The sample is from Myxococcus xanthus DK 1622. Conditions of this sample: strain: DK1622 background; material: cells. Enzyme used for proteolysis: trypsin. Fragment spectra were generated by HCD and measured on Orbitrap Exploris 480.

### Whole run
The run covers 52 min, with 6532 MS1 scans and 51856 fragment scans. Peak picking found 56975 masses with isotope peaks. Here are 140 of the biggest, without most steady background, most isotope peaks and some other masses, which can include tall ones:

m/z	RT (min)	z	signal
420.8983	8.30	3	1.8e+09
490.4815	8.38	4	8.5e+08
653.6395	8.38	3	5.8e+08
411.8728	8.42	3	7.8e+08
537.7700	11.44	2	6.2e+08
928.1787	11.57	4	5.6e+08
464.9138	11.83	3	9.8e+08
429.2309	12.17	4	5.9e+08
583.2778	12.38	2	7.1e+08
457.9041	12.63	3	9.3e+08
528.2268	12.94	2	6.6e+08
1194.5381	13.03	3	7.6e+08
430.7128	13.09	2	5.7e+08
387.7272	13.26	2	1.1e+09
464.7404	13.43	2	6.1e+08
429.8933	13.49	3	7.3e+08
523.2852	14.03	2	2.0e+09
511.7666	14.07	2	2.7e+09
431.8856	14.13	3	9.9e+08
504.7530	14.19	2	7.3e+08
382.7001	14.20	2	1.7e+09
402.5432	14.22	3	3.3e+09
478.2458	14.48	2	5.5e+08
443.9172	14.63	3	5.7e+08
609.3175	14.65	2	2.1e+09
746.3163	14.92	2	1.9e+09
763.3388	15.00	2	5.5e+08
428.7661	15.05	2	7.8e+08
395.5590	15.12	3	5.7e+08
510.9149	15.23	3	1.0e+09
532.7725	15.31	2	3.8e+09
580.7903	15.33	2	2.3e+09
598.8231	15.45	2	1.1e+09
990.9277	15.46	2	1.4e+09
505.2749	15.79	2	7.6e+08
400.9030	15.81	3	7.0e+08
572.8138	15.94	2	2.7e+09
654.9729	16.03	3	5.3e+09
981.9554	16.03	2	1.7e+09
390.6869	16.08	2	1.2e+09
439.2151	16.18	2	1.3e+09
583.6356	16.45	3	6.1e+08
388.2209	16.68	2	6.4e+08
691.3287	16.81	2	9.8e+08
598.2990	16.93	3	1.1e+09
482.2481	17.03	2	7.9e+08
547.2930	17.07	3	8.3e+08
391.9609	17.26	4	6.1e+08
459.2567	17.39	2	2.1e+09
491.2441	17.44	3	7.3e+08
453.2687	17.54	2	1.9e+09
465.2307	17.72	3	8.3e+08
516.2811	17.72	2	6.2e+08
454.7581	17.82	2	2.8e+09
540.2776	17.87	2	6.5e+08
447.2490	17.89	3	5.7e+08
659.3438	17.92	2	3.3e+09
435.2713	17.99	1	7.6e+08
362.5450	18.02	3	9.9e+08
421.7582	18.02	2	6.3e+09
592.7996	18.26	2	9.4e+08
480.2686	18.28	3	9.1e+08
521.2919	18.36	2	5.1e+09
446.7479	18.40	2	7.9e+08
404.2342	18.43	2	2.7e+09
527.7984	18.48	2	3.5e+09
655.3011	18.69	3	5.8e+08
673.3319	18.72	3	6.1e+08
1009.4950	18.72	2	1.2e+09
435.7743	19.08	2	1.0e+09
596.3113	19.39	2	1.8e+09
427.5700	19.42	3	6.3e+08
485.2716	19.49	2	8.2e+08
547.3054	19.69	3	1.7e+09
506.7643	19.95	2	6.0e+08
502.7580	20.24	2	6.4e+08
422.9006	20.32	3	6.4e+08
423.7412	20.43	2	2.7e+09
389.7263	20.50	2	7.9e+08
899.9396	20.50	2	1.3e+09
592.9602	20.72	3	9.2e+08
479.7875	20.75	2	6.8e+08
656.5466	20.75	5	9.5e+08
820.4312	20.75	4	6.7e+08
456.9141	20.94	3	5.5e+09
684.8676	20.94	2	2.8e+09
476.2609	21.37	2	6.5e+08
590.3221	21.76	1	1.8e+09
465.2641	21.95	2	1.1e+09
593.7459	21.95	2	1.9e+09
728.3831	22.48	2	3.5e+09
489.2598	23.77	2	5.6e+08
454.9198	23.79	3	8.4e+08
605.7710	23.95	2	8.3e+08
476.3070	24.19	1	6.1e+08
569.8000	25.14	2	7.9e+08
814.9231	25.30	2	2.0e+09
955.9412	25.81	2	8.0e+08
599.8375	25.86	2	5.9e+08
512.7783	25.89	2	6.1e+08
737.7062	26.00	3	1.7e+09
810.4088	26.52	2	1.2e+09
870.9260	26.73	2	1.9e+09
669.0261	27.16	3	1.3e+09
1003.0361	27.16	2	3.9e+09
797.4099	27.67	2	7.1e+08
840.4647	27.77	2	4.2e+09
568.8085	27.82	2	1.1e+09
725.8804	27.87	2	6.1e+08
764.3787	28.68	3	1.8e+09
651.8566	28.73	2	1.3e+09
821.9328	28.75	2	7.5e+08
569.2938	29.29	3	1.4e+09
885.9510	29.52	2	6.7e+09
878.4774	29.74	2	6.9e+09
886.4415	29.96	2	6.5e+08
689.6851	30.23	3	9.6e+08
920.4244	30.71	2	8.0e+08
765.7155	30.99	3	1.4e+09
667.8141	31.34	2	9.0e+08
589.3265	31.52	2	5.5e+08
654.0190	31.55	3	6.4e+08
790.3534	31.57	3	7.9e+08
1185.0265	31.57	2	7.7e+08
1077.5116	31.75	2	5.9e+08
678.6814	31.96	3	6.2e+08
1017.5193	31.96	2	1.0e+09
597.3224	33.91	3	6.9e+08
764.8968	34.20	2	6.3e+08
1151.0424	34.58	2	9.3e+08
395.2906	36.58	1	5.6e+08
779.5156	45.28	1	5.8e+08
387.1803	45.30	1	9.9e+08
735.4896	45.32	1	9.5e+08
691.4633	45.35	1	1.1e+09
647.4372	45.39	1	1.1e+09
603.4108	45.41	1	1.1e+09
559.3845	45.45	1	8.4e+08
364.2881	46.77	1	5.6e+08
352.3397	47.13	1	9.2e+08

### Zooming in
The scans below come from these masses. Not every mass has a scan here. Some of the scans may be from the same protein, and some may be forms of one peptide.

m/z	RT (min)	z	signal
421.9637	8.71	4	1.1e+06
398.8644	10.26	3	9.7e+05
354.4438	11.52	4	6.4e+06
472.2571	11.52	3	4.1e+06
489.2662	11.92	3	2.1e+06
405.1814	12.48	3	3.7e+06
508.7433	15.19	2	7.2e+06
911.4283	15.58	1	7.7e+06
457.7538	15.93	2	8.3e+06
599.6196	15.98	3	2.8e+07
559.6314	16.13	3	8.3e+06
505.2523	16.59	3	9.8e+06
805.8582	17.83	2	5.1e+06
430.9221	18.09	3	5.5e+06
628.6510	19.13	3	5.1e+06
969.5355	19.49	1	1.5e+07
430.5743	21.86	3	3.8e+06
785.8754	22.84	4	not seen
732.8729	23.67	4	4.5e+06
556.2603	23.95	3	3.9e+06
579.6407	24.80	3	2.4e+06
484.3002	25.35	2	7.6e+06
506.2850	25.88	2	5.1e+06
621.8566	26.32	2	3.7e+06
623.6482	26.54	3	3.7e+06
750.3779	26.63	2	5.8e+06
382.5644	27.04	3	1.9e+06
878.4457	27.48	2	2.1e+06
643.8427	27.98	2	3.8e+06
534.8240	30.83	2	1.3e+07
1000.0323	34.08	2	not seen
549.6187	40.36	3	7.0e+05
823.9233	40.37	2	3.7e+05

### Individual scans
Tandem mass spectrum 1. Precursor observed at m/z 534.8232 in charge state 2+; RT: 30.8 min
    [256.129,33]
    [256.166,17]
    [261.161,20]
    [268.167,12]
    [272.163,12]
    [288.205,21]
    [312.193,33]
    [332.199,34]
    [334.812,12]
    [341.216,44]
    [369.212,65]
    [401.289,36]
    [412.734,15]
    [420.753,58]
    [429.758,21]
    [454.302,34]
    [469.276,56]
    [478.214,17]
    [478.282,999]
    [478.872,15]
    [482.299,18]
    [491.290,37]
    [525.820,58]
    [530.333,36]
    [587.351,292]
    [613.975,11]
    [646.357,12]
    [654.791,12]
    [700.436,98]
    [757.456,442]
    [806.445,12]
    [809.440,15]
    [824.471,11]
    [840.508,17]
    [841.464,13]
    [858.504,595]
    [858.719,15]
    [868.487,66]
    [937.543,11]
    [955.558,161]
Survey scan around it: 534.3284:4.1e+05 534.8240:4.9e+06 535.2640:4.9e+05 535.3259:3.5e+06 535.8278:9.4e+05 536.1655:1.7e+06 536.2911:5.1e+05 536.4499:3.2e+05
Putative IDs:
  LPTGLGELLR | confident, 99%
Source protein: Serine/threonine-protein kinase pkn2 (pkn2, P54736)
Peak assignments:
int(PTG): 256.129
int(TGL): 272.163
y2: 288.205
b3: 312.193
a4: 341.216
b4: 369.212
y3: 401.289
y8-H2O++: 420.753
y8++: 429.758
a5: 454.302
y9-H2O++: 469.276
y9++: 478.282
b5: 482.299
precursor-H2O++: 525.820
y4: 530.333
y5: 587.351
y6: 700.436
y7: 757.456
y8: 858.504
y9-H2O: 937.543
y9: 955.558

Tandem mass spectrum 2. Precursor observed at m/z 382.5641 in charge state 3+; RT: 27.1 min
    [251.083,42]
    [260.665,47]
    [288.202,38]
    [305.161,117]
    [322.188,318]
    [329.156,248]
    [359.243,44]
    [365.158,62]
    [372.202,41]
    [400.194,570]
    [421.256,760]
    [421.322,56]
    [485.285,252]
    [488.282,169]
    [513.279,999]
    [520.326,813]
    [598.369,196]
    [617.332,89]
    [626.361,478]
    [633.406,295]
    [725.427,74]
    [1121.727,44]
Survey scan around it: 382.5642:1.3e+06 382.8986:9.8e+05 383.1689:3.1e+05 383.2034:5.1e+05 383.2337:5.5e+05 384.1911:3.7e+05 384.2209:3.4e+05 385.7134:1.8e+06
Putative IDs:
  RGDALLVVFR | confident, 99%
Source protein: Serine/threonine-protein kinase pkn2 (pkn2, P54736)
Peak assignments:
y4++: 260.665
y2-NH3: 305.161
y2: 322.188
b3: 329.156
a4: 372.202
b4: 400.194
y3: 421.256
a5: 485.285
b5: 513.279
y4: 520.326
a6: 598.369
b6: 626.361
y5: 633.406
b7: 725.427

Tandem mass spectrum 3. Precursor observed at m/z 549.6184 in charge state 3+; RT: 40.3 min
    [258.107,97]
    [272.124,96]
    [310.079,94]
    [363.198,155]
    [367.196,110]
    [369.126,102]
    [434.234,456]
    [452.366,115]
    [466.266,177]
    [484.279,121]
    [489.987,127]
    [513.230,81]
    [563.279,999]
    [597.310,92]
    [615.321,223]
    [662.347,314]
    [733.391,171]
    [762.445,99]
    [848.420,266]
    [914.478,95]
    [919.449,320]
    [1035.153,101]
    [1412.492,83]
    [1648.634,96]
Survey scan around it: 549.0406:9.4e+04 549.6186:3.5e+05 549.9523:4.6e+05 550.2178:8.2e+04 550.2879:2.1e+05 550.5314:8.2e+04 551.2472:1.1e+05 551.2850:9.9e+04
Putative IDs:
  EAALVMIADAVEASTR | confident, 99%
Source protein: HDIG domain protein (MXAN_4737, Q1D374)
Peak assignments:
int(ADA): 258.107
b3: 272.124
y3: 363.198
y7++: 367.196
y4: 434.234
b5-H2O: 466.266
b5: 484.279
y5: 563.279
b6-H2O: 597.310
b6: 615.321
y6: 662.347
y7: 733.391
y8: 848.420
b9: 914.478
y9: 919.449

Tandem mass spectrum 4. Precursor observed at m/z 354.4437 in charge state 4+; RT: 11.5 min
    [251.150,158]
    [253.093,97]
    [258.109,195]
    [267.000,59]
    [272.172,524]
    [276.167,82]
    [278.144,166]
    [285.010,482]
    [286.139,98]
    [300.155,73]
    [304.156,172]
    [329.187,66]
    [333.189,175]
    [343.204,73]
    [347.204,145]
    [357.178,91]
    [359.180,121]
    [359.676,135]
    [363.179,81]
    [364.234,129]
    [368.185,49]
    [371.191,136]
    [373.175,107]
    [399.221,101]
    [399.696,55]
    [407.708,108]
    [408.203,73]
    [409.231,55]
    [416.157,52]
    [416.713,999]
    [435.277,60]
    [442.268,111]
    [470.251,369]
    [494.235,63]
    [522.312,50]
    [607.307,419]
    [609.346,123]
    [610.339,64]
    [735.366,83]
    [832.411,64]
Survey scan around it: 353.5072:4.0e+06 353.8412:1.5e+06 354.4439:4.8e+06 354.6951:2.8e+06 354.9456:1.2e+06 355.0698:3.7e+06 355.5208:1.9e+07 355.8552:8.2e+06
Putative IDs:
  LVADAIPQHHGTR | confident, 99%
Source protein: HDIG domain protein (MXAN_4737, Q1D374)
Peak assignments:
int(ADA): 258.109
y2: 276.167
y7+++: 278.144
int(VAD): 286.139
int(DAI): 300.155
y5++: 304.156
y3: 333.189
int(VADA): 357.178
y6-H2O++: 359.180
y6-NH3++: 359.676
int(PQH): 363.179
y6++: 368.185
int(ADAI): 371.191
b4: 399.221
y7-H2O++: 407.708
y7-NH3++: 408.203
y7++: 416.713
y4: 470.251
y5: 607.307
y6: 735.366
y7: 832.411

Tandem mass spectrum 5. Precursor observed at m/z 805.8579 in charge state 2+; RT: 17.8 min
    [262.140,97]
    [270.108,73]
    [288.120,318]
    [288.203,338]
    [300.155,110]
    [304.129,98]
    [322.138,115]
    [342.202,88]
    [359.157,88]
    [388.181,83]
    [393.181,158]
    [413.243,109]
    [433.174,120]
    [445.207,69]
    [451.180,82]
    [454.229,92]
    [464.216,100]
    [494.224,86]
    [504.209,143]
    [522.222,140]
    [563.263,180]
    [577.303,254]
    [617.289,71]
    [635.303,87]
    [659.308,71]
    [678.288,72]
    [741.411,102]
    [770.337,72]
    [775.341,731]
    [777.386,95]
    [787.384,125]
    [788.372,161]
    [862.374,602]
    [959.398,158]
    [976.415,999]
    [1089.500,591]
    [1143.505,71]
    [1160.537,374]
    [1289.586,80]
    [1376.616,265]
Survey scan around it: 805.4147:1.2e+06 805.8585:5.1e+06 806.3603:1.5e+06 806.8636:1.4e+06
Putative IDs:
  AYSEALNSPDC(+57.02)DIR | confident, 99%
Source protein: Serine/threonine-protein kinase pkn2 (pkn2, P54736)
Peak assignments:
int(SEA-H2O): 270.108
int(SEA): 288.120
y2: 288.203
b3-H2O: 304.129
b3: 322.138
b4-H2O: 433.174
b4: 451.180
a5: 494.224
b5-H2O: 504.209
b5: 522.222
y4: 563.263
b6-H2O: 617.289
b6: 635.303
y5: 678.288
y13++: 770.337
y6: 775.341
y7: 862.374
y8-NH3: 959.398
y8: 976.415
y9: 1089.500
y10-NH3: 1143.505
y10: 1160.537
y11: 1289.586
y12: 1376.616

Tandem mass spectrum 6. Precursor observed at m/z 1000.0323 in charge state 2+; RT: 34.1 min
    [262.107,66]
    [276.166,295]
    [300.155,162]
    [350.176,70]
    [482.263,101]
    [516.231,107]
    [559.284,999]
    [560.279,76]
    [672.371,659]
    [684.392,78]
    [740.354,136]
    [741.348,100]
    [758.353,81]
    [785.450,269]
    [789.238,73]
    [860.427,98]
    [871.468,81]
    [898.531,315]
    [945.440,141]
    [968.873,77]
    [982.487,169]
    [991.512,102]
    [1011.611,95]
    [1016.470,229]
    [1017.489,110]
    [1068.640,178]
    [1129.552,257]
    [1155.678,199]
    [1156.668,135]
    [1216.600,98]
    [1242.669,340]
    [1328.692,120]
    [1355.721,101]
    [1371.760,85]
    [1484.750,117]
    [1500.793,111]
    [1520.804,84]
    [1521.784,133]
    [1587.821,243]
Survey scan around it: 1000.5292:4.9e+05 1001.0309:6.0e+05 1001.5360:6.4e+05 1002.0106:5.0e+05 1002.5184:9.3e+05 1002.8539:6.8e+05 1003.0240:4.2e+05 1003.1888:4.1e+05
Putative IDs: unassigned

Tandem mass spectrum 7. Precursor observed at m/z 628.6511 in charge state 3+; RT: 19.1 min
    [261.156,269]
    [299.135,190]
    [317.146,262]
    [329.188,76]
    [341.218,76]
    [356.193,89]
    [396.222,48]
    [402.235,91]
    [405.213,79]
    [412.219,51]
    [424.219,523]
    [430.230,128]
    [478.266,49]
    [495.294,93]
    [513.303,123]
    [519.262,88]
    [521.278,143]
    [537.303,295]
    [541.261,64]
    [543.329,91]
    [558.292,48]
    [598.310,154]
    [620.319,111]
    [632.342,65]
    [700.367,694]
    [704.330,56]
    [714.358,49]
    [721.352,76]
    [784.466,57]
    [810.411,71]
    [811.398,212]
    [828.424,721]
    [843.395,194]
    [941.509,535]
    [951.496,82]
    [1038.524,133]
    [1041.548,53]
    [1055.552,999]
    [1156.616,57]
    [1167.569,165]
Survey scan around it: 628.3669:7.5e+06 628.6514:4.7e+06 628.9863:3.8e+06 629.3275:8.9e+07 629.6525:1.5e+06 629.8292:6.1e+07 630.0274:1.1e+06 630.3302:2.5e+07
Putative IDs:
  NRAEATAEPC(+57.02)GAITLPGR | fairly confident, 90%
Source protein: Serine/threonine-protein kinase pkn2 (pkn2, P54736)
Peak assignments:
y10++: 521.278
y5: 543.329
b7: 714.358
y8: 784.466
b8: 843.395
y10: 1041.548
Probable co-eluting peptide: TTNLQYIYNK/2 at m/z 629.33, with y2 261.156, b3 317.146, y3 424.219, b4 430.230, y4 537.303, b5 558.292, y5 700.367, b6 721.352, y6 828.424, y7 941.509, y8 1055.552

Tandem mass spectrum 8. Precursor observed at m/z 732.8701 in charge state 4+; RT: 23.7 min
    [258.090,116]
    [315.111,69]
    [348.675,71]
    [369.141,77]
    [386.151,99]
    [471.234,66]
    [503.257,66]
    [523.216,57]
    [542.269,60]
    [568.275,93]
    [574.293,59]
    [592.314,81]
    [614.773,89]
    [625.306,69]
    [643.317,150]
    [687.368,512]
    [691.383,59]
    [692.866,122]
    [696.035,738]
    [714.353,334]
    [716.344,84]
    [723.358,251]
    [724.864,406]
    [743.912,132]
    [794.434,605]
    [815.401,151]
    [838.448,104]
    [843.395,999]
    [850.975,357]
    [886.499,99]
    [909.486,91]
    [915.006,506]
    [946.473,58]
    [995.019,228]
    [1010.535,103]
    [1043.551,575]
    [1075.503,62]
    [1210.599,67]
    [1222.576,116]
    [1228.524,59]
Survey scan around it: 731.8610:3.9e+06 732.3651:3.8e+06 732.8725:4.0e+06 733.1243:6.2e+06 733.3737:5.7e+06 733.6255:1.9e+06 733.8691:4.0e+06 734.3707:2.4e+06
Compared with scan 7, this peptide measures about 1044.52 Da heavier. Recurring here: that scan's b7 and b8. Shifted by that mass, divided by the ion's charge: that scan's y10++ to 1043.551 (y18++ here).
Putative IDs:
  NRAEATAEPC(+57.02)GAITLPGRNEQLQLYR | fairly confident, 90%
Source protein: Serine/threonine-protein kinase pkn2 (pkn2, P54736)
Peak assignments:
int(PC(+57.02)): 258.090
int(PC(+57.02)G): 315.111
b7-H2O++: 348.675
int(PC(+57.02)GA): 386.151
b4: 471.234
b5: 542.269
b12++: 614.773
b6-H2O: 625.306
b6: 643.317
y11++: 687.368
y18+++: 696.035
b7: 714.353
y12++: 743.912
y13++: 794.434
a8: 815.401
b8: 843.395
y14++: 850.975
y15++: 886.499
y16++: 915.006
y17++: 995.019
y18++: 1043.551

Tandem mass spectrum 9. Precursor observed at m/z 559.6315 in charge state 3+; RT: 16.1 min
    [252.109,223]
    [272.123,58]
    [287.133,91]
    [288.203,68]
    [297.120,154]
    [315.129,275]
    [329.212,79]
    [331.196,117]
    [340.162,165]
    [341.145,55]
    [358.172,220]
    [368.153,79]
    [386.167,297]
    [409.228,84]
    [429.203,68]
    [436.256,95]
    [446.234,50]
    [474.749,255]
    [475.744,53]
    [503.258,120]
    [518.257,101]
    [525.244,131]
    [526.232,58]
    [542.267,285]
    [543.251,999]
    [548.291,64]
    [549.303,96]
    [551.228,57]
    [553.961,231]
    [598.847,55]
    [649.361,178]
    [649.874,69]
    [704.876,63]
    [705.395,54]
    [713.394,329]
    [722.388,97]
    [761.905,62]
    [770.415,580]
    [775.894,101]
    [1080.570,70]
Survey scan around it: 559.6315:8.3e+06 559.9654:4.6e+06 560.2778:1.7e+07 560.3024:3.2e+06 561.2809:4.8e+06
Putative IDs:
  HNQTVPEVDRLNVR | confident, 99%
Source protein: Serine/threonine-protein kinase pkn2 (pkn2, P54736)
Peak assignments:
b2: 252.109
y5++: 329.212
y7++: 436.256
y9++: 549.303
precursor-NH3+++: 553.961
y10++: 598.847
y11++: 649.361
y12-NH3++: 704.876
y12++: 713.394
y13-NH3++: 761.905
y13++: 770.415
y9-NH3: 1080.570

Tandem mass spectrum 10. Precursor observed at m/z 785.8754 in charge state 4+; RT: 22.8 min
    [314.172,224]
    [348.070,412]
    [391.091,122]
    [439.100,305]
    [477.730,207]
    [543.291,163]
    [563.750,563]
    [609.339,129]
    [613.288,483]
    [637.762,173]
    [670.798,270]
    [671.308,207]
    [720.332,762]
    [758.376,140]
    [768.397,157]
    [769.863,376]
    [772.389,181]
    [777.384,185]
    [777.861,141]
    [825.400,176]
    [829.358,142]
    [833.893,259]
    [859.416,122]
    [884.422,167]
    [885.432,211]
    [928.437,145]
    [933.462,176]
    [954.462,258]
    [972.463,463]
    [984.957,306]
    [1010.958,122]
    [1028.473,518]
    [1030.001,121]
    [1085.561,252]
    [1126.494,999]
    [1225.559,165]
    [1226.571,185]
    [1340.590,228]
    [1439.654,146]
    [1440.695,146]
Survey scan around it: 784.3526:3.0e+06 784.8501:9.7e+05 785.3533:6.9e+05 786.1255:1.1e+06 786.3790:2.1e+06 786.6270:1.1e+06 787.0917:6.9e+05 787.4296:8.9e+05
Putative IDs:
  DVVNKAEESLSGGSTQVVDVPEAHQEMER | fairly confident, 90%
Source protein: HDIG domain protein (MXAN_4737, Q1D374)
Peak assignments:
b3: 314.172
b9-H2O++: 477.730
y9++: 563.750
b6-H2O: 609.339
y10++: 613.288
y11++: 670.798
y12++: 720.332
y13++: 769.863
y6: 829.358
y14++: 833.893
y15++: 884.422
b8: 885.432
b9-H2O: 954.462
b9: 972.463
y18++: 984.957
y19++: 1028.473
b10: 1085.561
y9: 1126.494
y10: 1225.559
y10 isotope: 1226.571
y11: 1340.590
y12: 1439.654

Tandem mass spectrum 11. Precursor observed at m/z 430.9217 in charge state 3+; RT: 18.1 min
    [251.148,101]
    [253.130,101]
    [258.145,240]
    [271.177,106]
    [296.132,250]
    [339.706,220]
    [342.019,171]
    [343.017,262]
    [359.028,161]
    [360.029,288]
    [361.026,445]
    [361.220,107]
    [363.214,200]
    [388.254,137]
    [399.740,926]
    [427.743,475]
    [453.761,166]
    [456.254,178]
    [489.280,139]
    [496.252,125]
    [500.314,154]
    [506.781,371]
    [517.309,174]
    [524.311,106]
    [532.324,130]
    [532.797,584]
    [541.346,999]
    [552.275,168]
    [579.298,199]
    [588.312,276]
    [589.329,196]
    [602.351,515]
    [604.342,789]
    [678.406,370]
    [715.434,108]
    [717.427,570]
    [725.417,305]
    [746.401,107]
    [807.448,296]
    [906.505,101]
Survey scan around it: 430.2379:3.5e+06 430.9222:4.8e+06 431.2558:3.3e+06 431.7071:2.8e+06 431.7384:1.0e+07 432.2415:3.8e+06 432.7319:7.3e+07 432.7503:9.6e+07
Putative IDs:
  LLSAVEHPAVVR | confident, 99%
Source protein: Serine/threonine-protein kinase pkn2 (pkn2, P54736)
Peak assignments:
int(SAV): 258.145
y5++: 271.177
y6++: 339.706
y8++: 453.761
y9++: 489.280
y10++: 532.797
y5: 541.346
y6: 678.406
y7: 807.448

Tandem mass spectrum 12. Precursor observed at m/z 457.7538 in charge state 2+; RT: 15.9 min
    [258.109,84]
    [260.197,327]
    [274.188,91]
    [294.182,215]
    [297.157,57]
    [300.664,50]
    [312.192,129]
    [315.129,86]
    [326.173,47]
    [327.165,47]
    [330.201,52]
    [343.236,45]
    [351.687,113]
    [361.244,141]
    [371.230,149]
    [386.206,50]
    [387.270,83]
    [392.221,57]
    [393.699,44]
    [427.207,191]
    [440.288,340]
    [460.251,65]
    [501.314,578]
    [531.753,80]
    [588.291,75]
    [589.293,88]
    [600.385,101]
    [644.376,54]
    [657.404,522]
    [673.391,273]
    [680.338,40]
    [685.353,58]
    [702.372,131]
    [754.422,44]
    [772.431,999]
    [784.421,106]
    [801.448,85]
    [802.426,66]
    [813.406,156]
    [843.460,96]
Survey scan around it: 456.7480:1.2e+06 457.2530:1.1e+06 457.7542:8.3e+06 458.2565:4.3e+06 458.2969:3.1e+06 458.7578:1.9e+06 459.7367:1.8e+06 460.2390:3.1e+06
Putative IDs:
  AADGVNLVR | fairly confident, 90%
Source protein: Serine/threonine-protein kinase pkn2 (pkn2, P54736)
Peak assignments:
b3: 258.109
y2: 274.188
b4: 315.129
y3: 387.270
y4: 501.314
y5: 600.385
y6: 657.404
y7-H2O: 754.422
y7: 772.431
y8: 843.460

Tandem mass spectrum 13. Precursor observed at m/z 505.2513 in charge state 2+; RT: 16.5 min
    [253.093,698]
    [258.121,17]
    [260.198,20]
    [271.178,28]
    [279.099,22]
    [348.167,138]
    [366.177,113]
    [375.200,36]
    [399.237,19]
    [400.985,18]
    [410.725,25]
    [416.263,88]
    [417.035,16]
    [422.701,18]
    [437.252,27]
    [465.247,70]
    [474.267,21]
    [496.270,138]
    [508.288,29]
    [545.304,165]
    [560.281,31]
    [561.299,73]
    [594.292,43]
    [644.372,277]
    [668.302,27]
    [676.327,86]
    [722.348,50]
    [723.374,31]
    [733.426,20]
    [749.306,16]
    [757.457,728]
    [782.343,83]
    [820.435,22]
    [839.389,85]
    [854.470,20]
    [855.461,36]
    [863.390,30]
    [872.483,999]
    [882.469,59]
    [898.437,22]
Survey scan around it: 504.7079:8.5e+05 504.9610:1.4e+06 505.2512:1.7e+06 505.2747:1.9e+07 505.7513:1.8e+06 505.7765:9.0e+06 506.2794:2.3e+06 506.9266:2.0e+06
Putative IDs:
  GLYDSVAER | tentative, 45%
  GIYDSVAER | tentative, 45%
Source protein: EcsC family protein (MXAN_6832, Q1CXC4)
Peak assignments (top candidate):
y3: 375.200
y4: 474.267
y5: 561.299
y6: 676.327
y7: 839.389
Probable co-eluting peptide: HDLVEQLR/2 at m/z 505.27, with b2 253.093, b3 366.177, y3 416.263, b4 465.247, y4 545.304, b5 594.292, y5 644.372, b6 722.348, y6 757.457, y7 872.483

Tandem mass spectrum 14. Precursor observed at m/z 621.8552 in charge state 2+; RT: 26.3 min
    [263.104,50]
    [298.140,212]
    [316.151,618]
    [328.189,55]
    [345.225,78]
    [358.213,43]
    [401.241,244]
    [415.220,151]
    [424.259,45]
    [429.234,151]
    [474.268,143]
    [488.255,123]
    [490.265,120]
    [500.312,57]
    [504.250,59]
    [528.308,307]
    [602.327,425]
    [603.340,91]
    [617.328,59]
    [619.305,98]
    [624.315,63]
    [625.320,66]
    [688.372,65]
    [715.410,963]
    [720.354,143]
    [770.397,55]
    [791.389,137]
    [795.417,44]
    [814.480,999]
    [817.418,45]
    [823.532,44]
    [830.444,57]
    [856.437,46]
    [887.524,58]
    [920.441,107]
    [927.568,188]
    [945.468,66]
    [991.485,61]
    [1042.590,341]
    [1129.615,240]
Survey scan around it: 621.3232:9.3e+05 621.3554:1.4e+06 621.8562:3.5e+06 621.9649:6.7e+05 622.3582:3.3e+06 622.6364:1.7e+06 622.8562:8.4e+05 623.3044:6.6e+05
Putative IDs:
  LSDIVLQEVAR | confident, 99%
Source protein: EcsC family protein (MXAN_6832, Q1CXC4)
Peak assignments:
b3-H2O: 298.140
b3: 316.151
int(DIV): 328.189
y3: 345.225
y6++: 358.213
a4: 401.241
int(SDIV): 415.220
b4: 429.234
y4: 474.268
a5: 500.312
b5: 528.308
y5: 602.327
y6: 715.410
y7: 814.480
y8: 927.568
y9: 1042.590
y10: 1129.615
Probable co-eluting peptide: QLTMLSAEAEATEESVR/3 at m/z 622.30, with y4 490.265, y5 619.305, y6 720.354, y7 791.389, b9 945.468

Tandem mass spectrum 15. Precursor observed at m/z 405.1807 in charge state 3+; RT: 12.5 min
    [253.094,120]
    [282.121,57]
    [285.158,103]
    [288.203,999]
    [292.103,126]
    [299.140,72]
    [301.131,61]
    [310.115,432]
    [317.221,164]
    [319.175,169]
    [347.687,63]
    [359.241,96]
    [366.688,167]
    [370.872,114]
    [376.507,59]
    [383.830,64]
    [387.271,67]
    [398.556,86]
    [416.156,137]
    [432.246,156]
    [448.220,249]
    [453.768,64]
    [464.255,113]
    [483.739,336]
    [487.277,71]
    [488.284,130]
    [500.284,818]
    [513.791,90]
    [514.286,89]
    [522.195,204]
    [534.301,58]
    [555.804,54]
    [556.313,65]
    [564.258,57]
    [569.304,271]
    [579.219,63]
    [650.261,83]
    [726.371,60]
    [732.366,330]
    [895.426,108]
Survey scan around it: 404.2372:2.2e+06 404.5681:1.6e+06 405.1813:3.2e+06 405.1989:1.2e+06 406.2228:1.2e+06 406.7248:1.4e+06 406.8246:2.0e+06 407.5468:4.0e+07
Putative IDs:
  SC(+57.02)AYYHDIGK | confident, 99%
Source protein: HDIG domain protein (MXAN_4737, Q1D374)
Peak assignments:
y5++: 285.158
y3: 317.221
y6++: 366.688
int(YHD): 416.156
y4: 432.246
y7++: 448.220
y8++: 483.739
y5: 569.304
int(YYHD): 579.219
y6: 732.366
y7: 895.426

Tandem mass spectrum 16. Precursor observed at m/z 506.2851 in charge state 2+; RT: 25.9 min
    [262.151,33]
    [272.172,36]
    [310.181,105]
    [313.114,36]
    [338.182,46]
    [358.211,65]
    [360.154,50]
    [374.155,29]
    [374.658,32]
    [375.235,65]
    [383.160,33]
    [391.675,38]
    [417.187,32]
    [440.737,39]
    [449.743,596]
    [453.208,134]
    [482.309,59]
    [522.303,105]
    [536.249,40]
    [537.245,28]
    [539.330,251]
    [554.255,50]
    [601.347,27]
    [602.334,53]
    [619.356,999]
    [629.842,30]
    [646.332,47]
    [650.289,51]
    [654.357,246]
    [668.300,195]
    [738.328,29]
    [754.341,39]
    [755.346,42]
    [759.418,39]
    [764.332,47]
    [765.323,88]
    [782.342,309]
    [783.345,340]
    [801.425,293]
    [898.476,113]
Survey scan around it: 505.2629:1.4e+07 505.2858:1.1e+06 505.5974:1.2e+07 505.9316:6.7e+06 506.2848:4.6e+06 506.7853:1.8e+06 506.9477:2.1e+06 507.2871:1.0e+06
Putative IDs:
  LPFDGPLPR | confident, 99%
Source protein: Serine/threonine-protein kinase pkn2 (pkn2, P54736)
Peak assignments:
y2: 272.172
b3: 358.211
int(PFD): 360.154
y8-H2O++: 440.737
y8++: 449.743
y4: 482.309
y5-NH3: 522.303
y5: 539.330
y6: 654.357
y7: 801.425
y8: 898.476
Probable co-eluting peptide: HSLDTNNIPFLSR/3 at m/z 505.26, with y2 262.151, b3 338.182, y3 375.235, b4 453.208, b5 554.255, y5 619.356, b6 668.300, b7 782.342

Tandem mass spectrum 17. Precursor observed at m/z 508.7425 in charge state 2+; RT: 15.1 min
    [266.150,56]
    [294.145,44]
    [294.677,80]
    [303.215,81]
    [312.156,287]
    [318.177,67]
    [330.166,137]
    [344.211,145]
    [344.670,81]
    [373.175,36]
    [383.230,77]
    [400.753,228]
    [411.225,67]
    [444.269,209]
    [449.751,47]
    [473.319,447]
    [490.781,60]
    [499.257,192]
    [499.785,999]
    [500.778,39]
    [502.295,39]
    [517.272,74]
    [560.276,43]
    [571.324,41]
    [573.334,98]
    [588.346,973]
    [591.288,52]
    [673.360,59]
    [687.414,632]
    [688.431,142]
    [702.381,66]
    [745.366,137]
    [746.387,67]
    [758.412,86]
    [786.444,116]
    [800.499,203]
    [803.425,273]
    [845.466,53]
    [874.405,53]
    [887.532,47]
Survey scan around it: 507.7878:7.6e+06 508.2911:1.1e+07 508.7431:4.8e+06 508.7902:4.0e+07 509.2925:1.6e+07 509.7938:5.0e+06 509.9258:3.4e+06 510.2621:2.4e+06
Putative IDs:
  AAEGPPFGDR | fairly confident, 90%
Source protein: Serine/threonine-protein kinase pkn2 (pkn2, P54736)
Peak assignments:
y6++: 344.670
y5: 591.288
y7: 745.366
y8: 874.405

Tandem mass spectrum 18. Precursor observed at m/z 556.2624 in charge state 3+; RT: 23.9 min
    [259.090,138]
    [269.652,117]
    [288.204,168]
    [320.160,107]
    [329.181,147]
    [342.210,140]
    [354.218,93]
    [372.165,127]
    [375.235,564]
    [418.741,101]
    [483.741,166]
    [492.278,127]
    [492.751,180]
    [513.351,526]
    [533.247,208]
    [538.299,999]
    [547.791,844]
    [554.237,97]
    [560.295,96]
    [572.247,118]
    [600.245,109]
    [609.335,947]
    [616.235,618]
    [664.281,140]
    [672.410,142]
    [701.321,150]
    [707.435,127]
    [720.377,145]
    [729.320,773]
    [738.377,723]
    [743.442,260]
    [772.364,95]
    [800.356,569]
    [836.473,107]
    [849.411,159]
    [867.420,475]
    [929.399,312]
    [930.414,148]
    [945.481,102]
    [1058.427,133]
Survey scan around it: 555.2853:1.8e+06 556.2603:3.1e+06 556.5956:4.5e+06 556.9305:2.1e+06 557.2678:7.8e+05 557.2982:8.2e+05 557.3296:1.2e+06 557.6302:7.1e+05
Putative IDs:
  AHYEDLAEEAYSLR | confident, 99%
Source protein: Serine/threonine-protein kinase pkn2 (pkn2, P54736)
Peak assignments:
y4++: 269.652
y2: 288.204
b3: 372.165
y3: 375.235
y4: 538.299
y5: 609.335
b5: 616.235
a6: 701.321
b6: 729.320
y6: 738.377
a7: 772.364
b7: 800.356
y7-H2O: 849.411
y7: 867.420
b8: 929.399

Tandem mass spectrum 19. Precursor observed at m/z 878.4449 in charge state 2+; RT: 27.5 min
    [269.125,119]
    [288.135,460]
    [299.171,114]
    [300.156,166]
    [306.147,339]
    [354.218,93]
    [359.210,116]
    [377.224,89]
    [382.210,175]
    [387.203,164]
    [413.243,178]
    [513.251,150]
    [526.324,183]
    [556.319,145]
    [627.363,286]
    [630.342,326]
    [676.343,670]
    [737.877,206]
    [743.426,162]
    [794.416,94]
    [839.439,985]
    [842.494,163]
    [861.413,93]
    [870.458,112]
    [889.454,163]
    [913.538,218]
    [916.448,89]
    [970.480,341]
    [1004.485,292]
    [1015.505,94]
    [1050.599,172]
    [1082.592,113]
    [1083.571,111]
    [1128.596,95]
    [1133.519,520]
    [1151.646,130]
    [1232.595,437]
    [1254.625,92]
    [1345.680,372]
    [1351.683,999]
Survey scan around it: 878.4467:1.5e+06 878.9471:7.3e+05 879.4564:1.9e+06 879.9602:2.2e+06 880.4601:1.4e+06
Putative IDs:
  FASVPGNLMPDAPGVQR | confident, 99%
Source protein: HDIG domain protein (MXAN_4737, Q1D374)
Peak assignments:
int(PGN): 269.125
b3-H2O: 288.135
b3: 306.147
int(PGNL): 382.210
b4-H2O: 387.203
int(PGNLM): 513.251
y5: 556.319
y6: 627.363
y13++: 676.343
y8: 839.439
y9: 970.480
y10: 1083.571
y12: 1254.625
y13: 1351.683

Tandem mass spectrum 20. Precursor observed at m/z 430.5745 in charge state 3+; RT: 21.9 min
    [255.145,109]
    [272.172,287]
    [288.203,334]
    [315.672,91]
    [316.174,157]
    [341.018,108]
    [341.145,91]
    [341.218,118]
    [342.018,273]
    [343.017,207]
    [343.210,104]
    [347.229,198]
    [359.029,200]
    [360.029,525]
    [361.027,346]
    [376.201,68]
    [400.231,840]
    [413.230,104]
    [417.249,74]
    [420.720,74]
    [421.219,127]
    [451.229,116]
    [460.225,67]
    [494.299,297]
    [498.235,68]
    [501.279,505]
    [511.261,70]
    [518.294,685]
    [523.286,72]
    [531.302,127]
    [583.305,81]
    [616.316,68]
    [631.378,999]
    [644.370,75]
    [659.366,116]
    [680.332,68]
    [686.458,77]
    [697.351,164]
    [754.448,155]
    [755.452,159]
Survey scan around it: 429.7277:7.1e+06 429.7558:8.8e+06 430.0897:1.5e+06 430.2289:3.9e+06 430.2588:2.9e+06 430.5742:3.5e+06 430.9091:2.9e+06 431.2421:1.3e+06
Putative IDs:
  DLKPENVFISK | fairly confident, 90%
Source protein: Serine/threonine-protein kinase pkn2 (pkn2, P54736)
Peak assignments:
y3: 347.229
y4: 494.299
y9++: 531.302
b5: 583.305
b6-NH3: 680.332
b6: 697.351

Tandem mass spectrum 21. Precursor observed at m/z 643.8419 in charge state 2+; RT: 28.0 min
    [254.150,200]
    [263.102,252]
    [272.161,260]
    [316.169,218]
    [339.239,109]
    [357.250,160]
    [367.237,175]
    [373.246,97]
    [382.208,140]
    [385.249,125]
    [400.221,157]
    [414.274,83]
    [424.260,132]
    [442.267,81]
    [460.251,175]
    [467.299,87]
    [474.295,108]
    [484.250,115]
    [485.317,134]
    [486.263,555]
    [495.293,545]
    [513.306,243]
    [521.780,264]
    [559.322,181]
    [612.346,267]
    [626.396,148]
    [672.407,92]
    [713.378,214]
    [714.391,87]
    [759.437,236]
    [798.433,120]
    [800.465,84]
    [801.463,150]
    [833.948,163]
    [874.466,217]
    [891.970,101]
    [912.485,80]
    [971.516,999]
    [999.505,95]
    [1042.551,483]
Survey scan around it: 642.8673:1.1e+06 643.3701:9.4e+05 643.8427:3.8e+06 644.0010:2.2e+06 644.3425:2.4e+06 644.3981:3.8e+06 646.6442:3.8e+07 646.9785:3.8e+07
Putative IDs:
  MLAPDSLVLDGR | confident, 99%
Source protein: Serine/threonine-protein kinase pkn2 (pkn2, P54736)
Peak assignments:
b3: 316.169
y4: 460.251
y9++: 486.263
y10++: 521.780
y5: 559.322
y6: 672.407
y7: 759.437
y8: 874.466
y9: 971.516
y10: 1042.551

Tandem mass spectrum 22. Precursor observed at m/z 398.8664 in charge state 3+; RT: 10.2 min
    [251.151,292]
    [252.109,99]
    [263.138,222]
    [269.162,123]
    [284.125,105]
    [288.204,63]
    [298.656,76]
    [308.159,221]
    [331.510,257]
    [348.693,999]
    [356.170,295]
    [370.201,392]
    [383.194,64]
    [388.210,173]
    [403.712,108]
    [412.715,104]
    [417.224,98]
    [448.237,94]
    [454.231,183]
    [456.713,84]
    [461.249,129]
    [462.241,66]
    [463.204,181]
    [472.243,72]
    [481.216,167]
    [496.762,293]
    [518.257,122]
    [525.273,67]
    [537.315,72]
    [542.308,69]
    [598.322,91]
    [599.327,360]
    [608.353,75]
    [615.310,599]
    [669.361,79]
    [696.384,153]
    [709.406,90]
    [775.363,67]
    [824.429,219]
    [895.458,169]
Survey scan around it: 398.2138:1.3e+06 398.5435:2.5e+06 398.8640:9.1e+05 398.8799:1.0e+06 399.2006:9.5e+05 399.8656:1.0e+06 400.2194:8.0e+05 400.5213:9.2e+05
Relative to scan 9, this peptide measures about 482.30 Da lighter. Shared peaks include scan 9's b2. Shifted by that mass, divided by the ion's charge: scan 9's y9++ to 308.159 (y5++ here), y12++ to 472.243 (y8++ here).
Putative IDs:
  HNQTVPEVDR | fairly confident, 90%
Source protein: Serine/threonine-protein kinase pkn2 (pkn2, P54736)
Peak assignments:
b2: 252.109
y5++: 308.159
b4-H2O: 463.204
y8++: 472.243
b4: 481.216
y4: 518.257
y5: 615.310
Probable co-eluting peptide: TVPADTAAYKR/3 at m/z 398.22, with y4 537.315, y5 608.353, y7 824.429, y8 895.458

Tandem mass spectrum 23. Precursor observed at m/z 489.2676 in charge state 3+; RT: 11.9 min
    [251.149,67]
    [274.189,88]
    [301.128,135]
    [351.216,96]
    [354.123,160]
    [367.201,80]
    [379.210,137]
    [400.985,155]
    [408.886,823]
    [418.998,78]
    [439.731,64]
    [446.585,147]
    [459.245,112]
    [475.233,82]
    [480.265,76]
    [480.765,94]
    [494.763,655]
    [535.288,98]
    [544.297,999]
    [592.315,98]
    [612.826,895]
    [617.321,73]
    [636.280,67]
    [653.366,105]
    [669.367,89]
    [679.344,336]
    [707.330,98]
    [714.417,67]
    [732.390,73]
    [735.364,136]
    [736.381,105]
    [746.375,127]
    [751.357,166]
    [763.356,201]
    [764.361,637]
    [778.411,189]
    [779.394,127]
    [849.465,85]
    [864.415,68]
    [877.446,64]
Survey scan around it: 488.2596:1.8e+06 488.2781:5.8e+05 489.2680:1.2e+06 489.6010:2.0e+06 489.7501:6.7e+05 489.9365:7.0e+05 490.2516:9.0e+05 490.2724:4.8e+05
Putative IDs:
  GAIHVAGSREELAR | fairly confident, 90%
Source protein: HDIG domain protein (MXAN_4737, Q1D374)
Peak assignments:
a4: 351.216
b4: 379.210
y11+++: 408.886
y8++: 459.245
y9++: 494.763
y10-H2O++: 535.288
y10++: 544.297
y11++: 612.826
y5: 617.321
y12++: 669.367
b9: 849.465

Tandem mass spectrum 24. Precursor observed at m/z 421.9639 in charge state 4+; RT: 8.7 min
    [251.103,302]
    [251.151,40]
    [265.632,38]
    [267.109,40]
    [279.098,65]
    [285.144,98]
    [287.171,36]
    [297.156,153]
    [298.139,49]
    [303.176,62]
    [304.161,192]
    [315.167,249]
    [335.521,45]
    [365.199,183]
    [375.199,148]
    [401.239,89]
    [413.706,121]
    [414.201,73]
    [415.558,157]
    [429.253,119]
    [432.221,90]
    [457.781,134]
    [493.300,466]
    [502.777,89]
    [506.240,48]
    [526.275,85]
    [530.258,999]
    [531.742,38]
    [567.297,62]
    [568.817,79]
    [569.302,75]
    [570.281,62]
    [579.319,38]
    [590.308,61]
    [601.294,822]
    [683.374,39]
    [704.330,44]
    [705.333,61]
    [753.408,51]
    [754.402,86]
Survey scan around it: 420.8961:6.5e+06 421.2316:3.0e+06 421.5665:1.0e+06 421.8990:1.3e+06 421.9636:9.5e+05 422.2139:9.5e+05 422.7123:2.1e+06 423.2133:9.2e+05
Putative IDs:
  VLHHDLHAQAGMAER | fairly confident, 90%
Source protein: Serine/threonine-protein kinase pkn2 (pkn2, P54736)
Peak assignments:
y2: 304.161
y3: 375.199
y4: 506.240
b9++: 526.275
b11++: 590.308

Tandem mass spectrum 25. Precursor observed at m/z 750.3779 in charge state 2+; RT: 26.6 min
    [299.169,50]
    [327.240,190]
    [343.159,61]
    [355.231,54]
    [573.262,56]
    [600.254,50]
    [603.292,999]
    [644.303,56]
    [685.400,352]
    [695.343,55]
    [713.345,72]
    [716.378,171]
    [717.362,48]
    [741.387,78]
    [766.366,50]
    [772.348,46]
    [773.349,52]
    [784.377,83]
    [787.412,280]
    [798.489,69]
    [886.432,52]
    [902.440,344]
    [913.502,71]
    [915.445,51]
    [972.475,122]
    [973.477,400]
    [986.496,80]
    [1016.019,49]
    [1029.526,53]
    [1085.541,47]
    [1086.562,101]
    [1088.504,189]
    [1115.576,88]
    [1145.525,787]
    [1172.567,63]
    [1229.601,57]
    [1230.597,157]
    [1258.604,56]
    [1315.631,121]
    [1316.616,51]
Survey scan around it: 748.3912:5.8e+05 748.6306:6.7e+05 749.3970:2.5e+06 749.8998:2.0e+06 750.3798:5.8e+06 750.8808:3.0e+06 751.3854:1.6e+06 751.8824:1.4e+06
Putative IDs:
  LAGLGDADAIPAMER | confident, 99%
Source protein: Serine/threonine-protein kinase pkn2 (pkn2, P54736)
Peak assignments:
int(AGLG): 299.169
a4: 327.240
int(GLGD): 343.159
b4: 355.231
y11++: 573.262
y5: 603.292
b8-H2O: 695.343
b8: 713.345
y6: 716.378
b9-H2O: 766.366
b9: 784.377
y7: 787.412
y8: 902.440
y9: 973.477
y10: 1088.504
y11: 1145.525
y12: 1258.604
y13: 1315.631

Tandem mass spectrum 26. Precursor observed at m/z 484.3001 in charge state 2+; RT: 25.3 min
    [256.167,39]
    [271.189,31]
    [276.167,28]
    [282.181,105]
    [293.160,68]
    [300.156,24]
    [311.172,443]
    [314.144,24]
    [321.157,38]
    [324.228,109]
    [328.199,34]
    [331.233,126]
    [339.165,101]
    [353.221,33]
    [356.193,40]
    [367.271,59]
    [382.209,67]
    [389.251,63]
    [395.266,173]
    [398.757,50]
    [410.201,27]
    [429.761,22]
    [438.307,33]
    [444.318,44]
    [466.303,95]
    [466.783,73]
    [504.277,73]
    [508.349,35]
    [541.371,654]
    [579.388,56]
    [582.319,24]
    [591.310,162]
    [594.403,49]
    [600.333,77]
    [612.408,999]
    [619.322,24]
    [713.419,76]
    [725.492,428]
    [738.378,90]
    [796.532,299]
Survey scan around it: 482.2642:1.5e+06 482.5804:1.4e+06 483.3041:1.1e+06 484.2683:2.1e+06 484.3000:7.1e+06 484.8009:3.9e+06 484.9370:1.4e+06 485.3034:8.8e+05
Putative IDs:
  GNALAPLLAK | confident, 99%
Source protein: Serine/threonine-protein kinase pkn2 (pkn2, P54736)
Peak assignments:
int(ALA): 256.167
y5++: 271.189
int(LAP): 282.181
int(PLL): 324.228
a4: 328.199
y3: 331.233
b4-NH3: 339.165
int(ALAP): 353.221
b4: 356.193
int(LAPL): 395.266
b5-NH3: 410.201
y4: 444.318
y5: 541.371
y6: 612.408
y7: 725.492
y8: 796.532

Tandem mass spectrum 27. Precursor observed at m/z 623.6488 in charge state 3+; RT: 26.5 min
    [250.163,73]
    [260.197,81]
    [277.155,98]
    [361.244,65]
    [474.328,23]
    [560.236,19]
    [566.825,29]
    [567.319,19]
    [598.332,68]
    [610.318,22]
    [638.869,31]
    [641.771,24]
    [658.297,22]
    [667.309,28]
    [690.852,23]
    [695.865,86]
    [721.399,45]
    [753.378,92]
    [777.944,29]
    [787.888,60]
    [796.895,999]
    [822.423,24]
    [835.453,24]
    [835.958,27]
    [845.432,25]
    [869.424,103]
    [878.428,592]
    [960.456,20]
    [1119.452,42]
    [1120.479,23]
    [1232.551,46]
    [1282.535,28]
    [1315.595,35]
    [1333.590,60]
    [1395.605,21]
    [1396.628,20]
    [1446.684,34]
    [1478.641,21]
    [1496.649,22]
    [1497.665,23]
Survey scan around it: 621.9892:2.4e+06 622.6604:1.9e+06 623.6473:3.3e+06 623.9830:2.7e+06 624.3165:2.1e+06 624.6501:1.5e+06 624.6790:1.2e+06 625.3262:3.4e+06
Putative IDs:
  IYSDEEMREELLTIK | leaning, 65%
  IYSDEEMREELITIK | doubtful, 30%
Source protein: Uncharacterized protein (MXAN_6981, Q1CWX8)
Peak assignments (top candidate):
y2: 260.197
b2: 277.155
y3: 361.244
y4: 474.328
y9++: 566.825
b10++: 641.771
y11++: 695.865
y12++: 753.378
y13-H2O++: 787.888
y13++: 796.895
y14-H2O++: 869.424
y14++: 878.428
b10: 1282.535
b11: 1395.605

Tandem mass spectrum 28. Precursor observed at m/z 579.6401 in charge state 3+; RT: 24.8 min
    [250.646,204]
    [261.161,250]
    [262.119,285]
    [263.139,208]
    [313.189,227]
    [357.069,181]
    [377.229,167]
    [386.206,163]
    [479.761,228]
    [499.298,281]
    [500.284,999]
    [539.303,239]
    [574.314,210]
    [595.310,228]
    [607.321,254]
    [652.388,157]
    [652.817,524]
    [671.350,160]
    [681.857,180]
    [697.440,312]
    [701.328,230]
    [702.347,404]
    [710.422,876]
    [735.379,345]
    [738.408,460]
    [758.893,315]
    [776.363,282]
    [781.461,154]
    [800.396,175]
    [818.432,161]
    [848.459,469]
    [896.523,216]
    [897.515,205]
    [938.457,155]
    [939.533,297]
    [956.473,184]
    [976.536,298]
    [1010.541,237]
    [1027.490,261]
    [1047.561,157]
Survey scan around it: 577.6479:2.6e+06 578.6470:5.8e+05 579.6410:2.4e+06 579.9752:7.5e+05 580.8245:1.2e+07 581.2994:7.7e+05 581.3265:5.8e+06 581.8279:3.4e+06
Putative IDs:
  NFLSQHASAAPLPLDR | fairly confident, 90%
Source protein: Serine/threonine-protein kinase pkn2 (pkn2, P54736)
Peak assignments:
y4++: 250.646
b2: 262.119
y3-NH3: 386.206
y4: 500.284
y11++: 574.314
y13++: 681.857
y6: 710.422
y14++: 738.408
y7: 781.461
b9-H2O: 938.457
y9: 939.533
b9: 956.473
b10: 1027.490

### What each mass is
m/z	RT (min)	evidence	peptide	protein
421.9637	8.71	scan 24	VLHHDLHAQAGMAER	pkn2
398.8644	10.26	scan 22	HNQTVPEVDR	pkn2
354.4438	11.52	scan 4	LVADAIPQHHGTR	HDIG domain protein (Q1D374)
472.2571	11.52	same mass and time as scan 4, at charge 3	LVADAIPQHHGTR	HDIG domain protein (Q1D374)
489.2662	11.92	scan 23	GAIHVAGSREELAR	HDIG domain protein (Q1D374)
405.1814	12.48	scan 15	SC(+57.02)AYYHDIGK	HDIG domain protein (Q1D374)
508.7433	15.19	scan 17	AAEGPPFGDR	pkn2
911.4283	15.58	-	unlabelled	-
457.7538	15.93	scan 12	AADGVNLVR	pkn2
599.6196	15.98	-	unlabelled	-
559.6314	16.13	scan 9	HNQTVPEVDRLNVR	pkn2
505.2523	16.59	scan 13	GLYDSVAER (I or L uncertain)	EcsC family protein (Q1CXC4)
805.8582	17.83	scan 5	AYSEALNSPDC(+57.02)DIR	pkn2
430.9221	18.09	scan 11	LLSAVEHPAVVR	pkn2
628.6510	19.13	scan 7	NRAEATAEPC(+57.02)GAITLPGR	pkn2
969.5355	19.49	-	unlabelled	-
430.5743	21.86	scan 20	DLKPENVFISK	pkn2
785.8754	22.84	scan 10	DVVNKAEESLSGGSTQVVDVPEAHQEMER	HDIG domain protein (Q1D374)
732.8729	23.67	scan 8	NRAEATAEPC(+57.02)GAITLPGRNEQLQLYR	pkn2
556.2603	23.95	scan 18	AHYEDLAEEAYSLR	pkn2
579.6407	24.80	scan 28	NFLSQHASAAPLPLDR	pkn2
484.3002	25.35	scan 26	GNALAPLLAK	pkn2
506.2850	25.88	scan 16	LPFDGPLPR	pkn2
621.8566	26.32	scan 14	LSDIVLQEVAR	EcsC family protein (Q1CXC4)
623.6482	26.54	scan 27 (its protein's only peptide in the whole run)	IYSDEEMREELLTIK (I or L uncertain)	Uncharacterized protein (Q1CWX8) (rests on one peptide)
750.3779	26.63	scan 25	LAGLGDADAIPAMER	pkn2
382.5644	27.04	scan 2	RGDALLVVFR	pkn2
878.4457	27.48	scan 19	FASVPGNLMPDAPGVQR	HDIG domain protein (Q1D374)
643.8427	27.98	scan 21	MLAPDSLVLDGR	pkn2
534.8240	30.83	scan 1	LPTGLGELLR	pkn2
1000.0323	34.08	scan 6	unlabelled	-
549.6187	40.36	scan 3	EAALVMIADAVEASTR	HDIG domain protein (Q1D374)
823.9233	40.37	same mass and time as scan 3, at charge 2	EAALVMIADAVEASTR	HDIG domain protein (Q1D374)

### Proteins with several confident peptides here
- Scans 1, 2, 5, 7, 8, 9, 11, 12, 16, 17, 18, 20, 21, 22, 24, 25, 26 and 28: 18 peptides of Serine/threonine-protein kinase pkn2 (pkn2, P54736). These scans cover residues 1-12, 43-57, 64-75, 135-145, 215-239, 443-452, 471-484, 530-555, 559-568, 576-585, 591-600, 728-741, 754-776 and 783-797 of its 830 residues.
- Scans 3, 4, 10, 15, 19 and 23: 6 peptides of HDIG domain protein (MXAN_4737, Q1D374). These scans cover residues 226-239, 249-294, 622-631, 679-691 and 729-744 of its 837 residues.
- Scans 13 and 14: 2 peptides of EcsC family protein (MXAN_6832, Q1CXC4). These scans cover residues 2-10 and 30-40 of its 210 residues.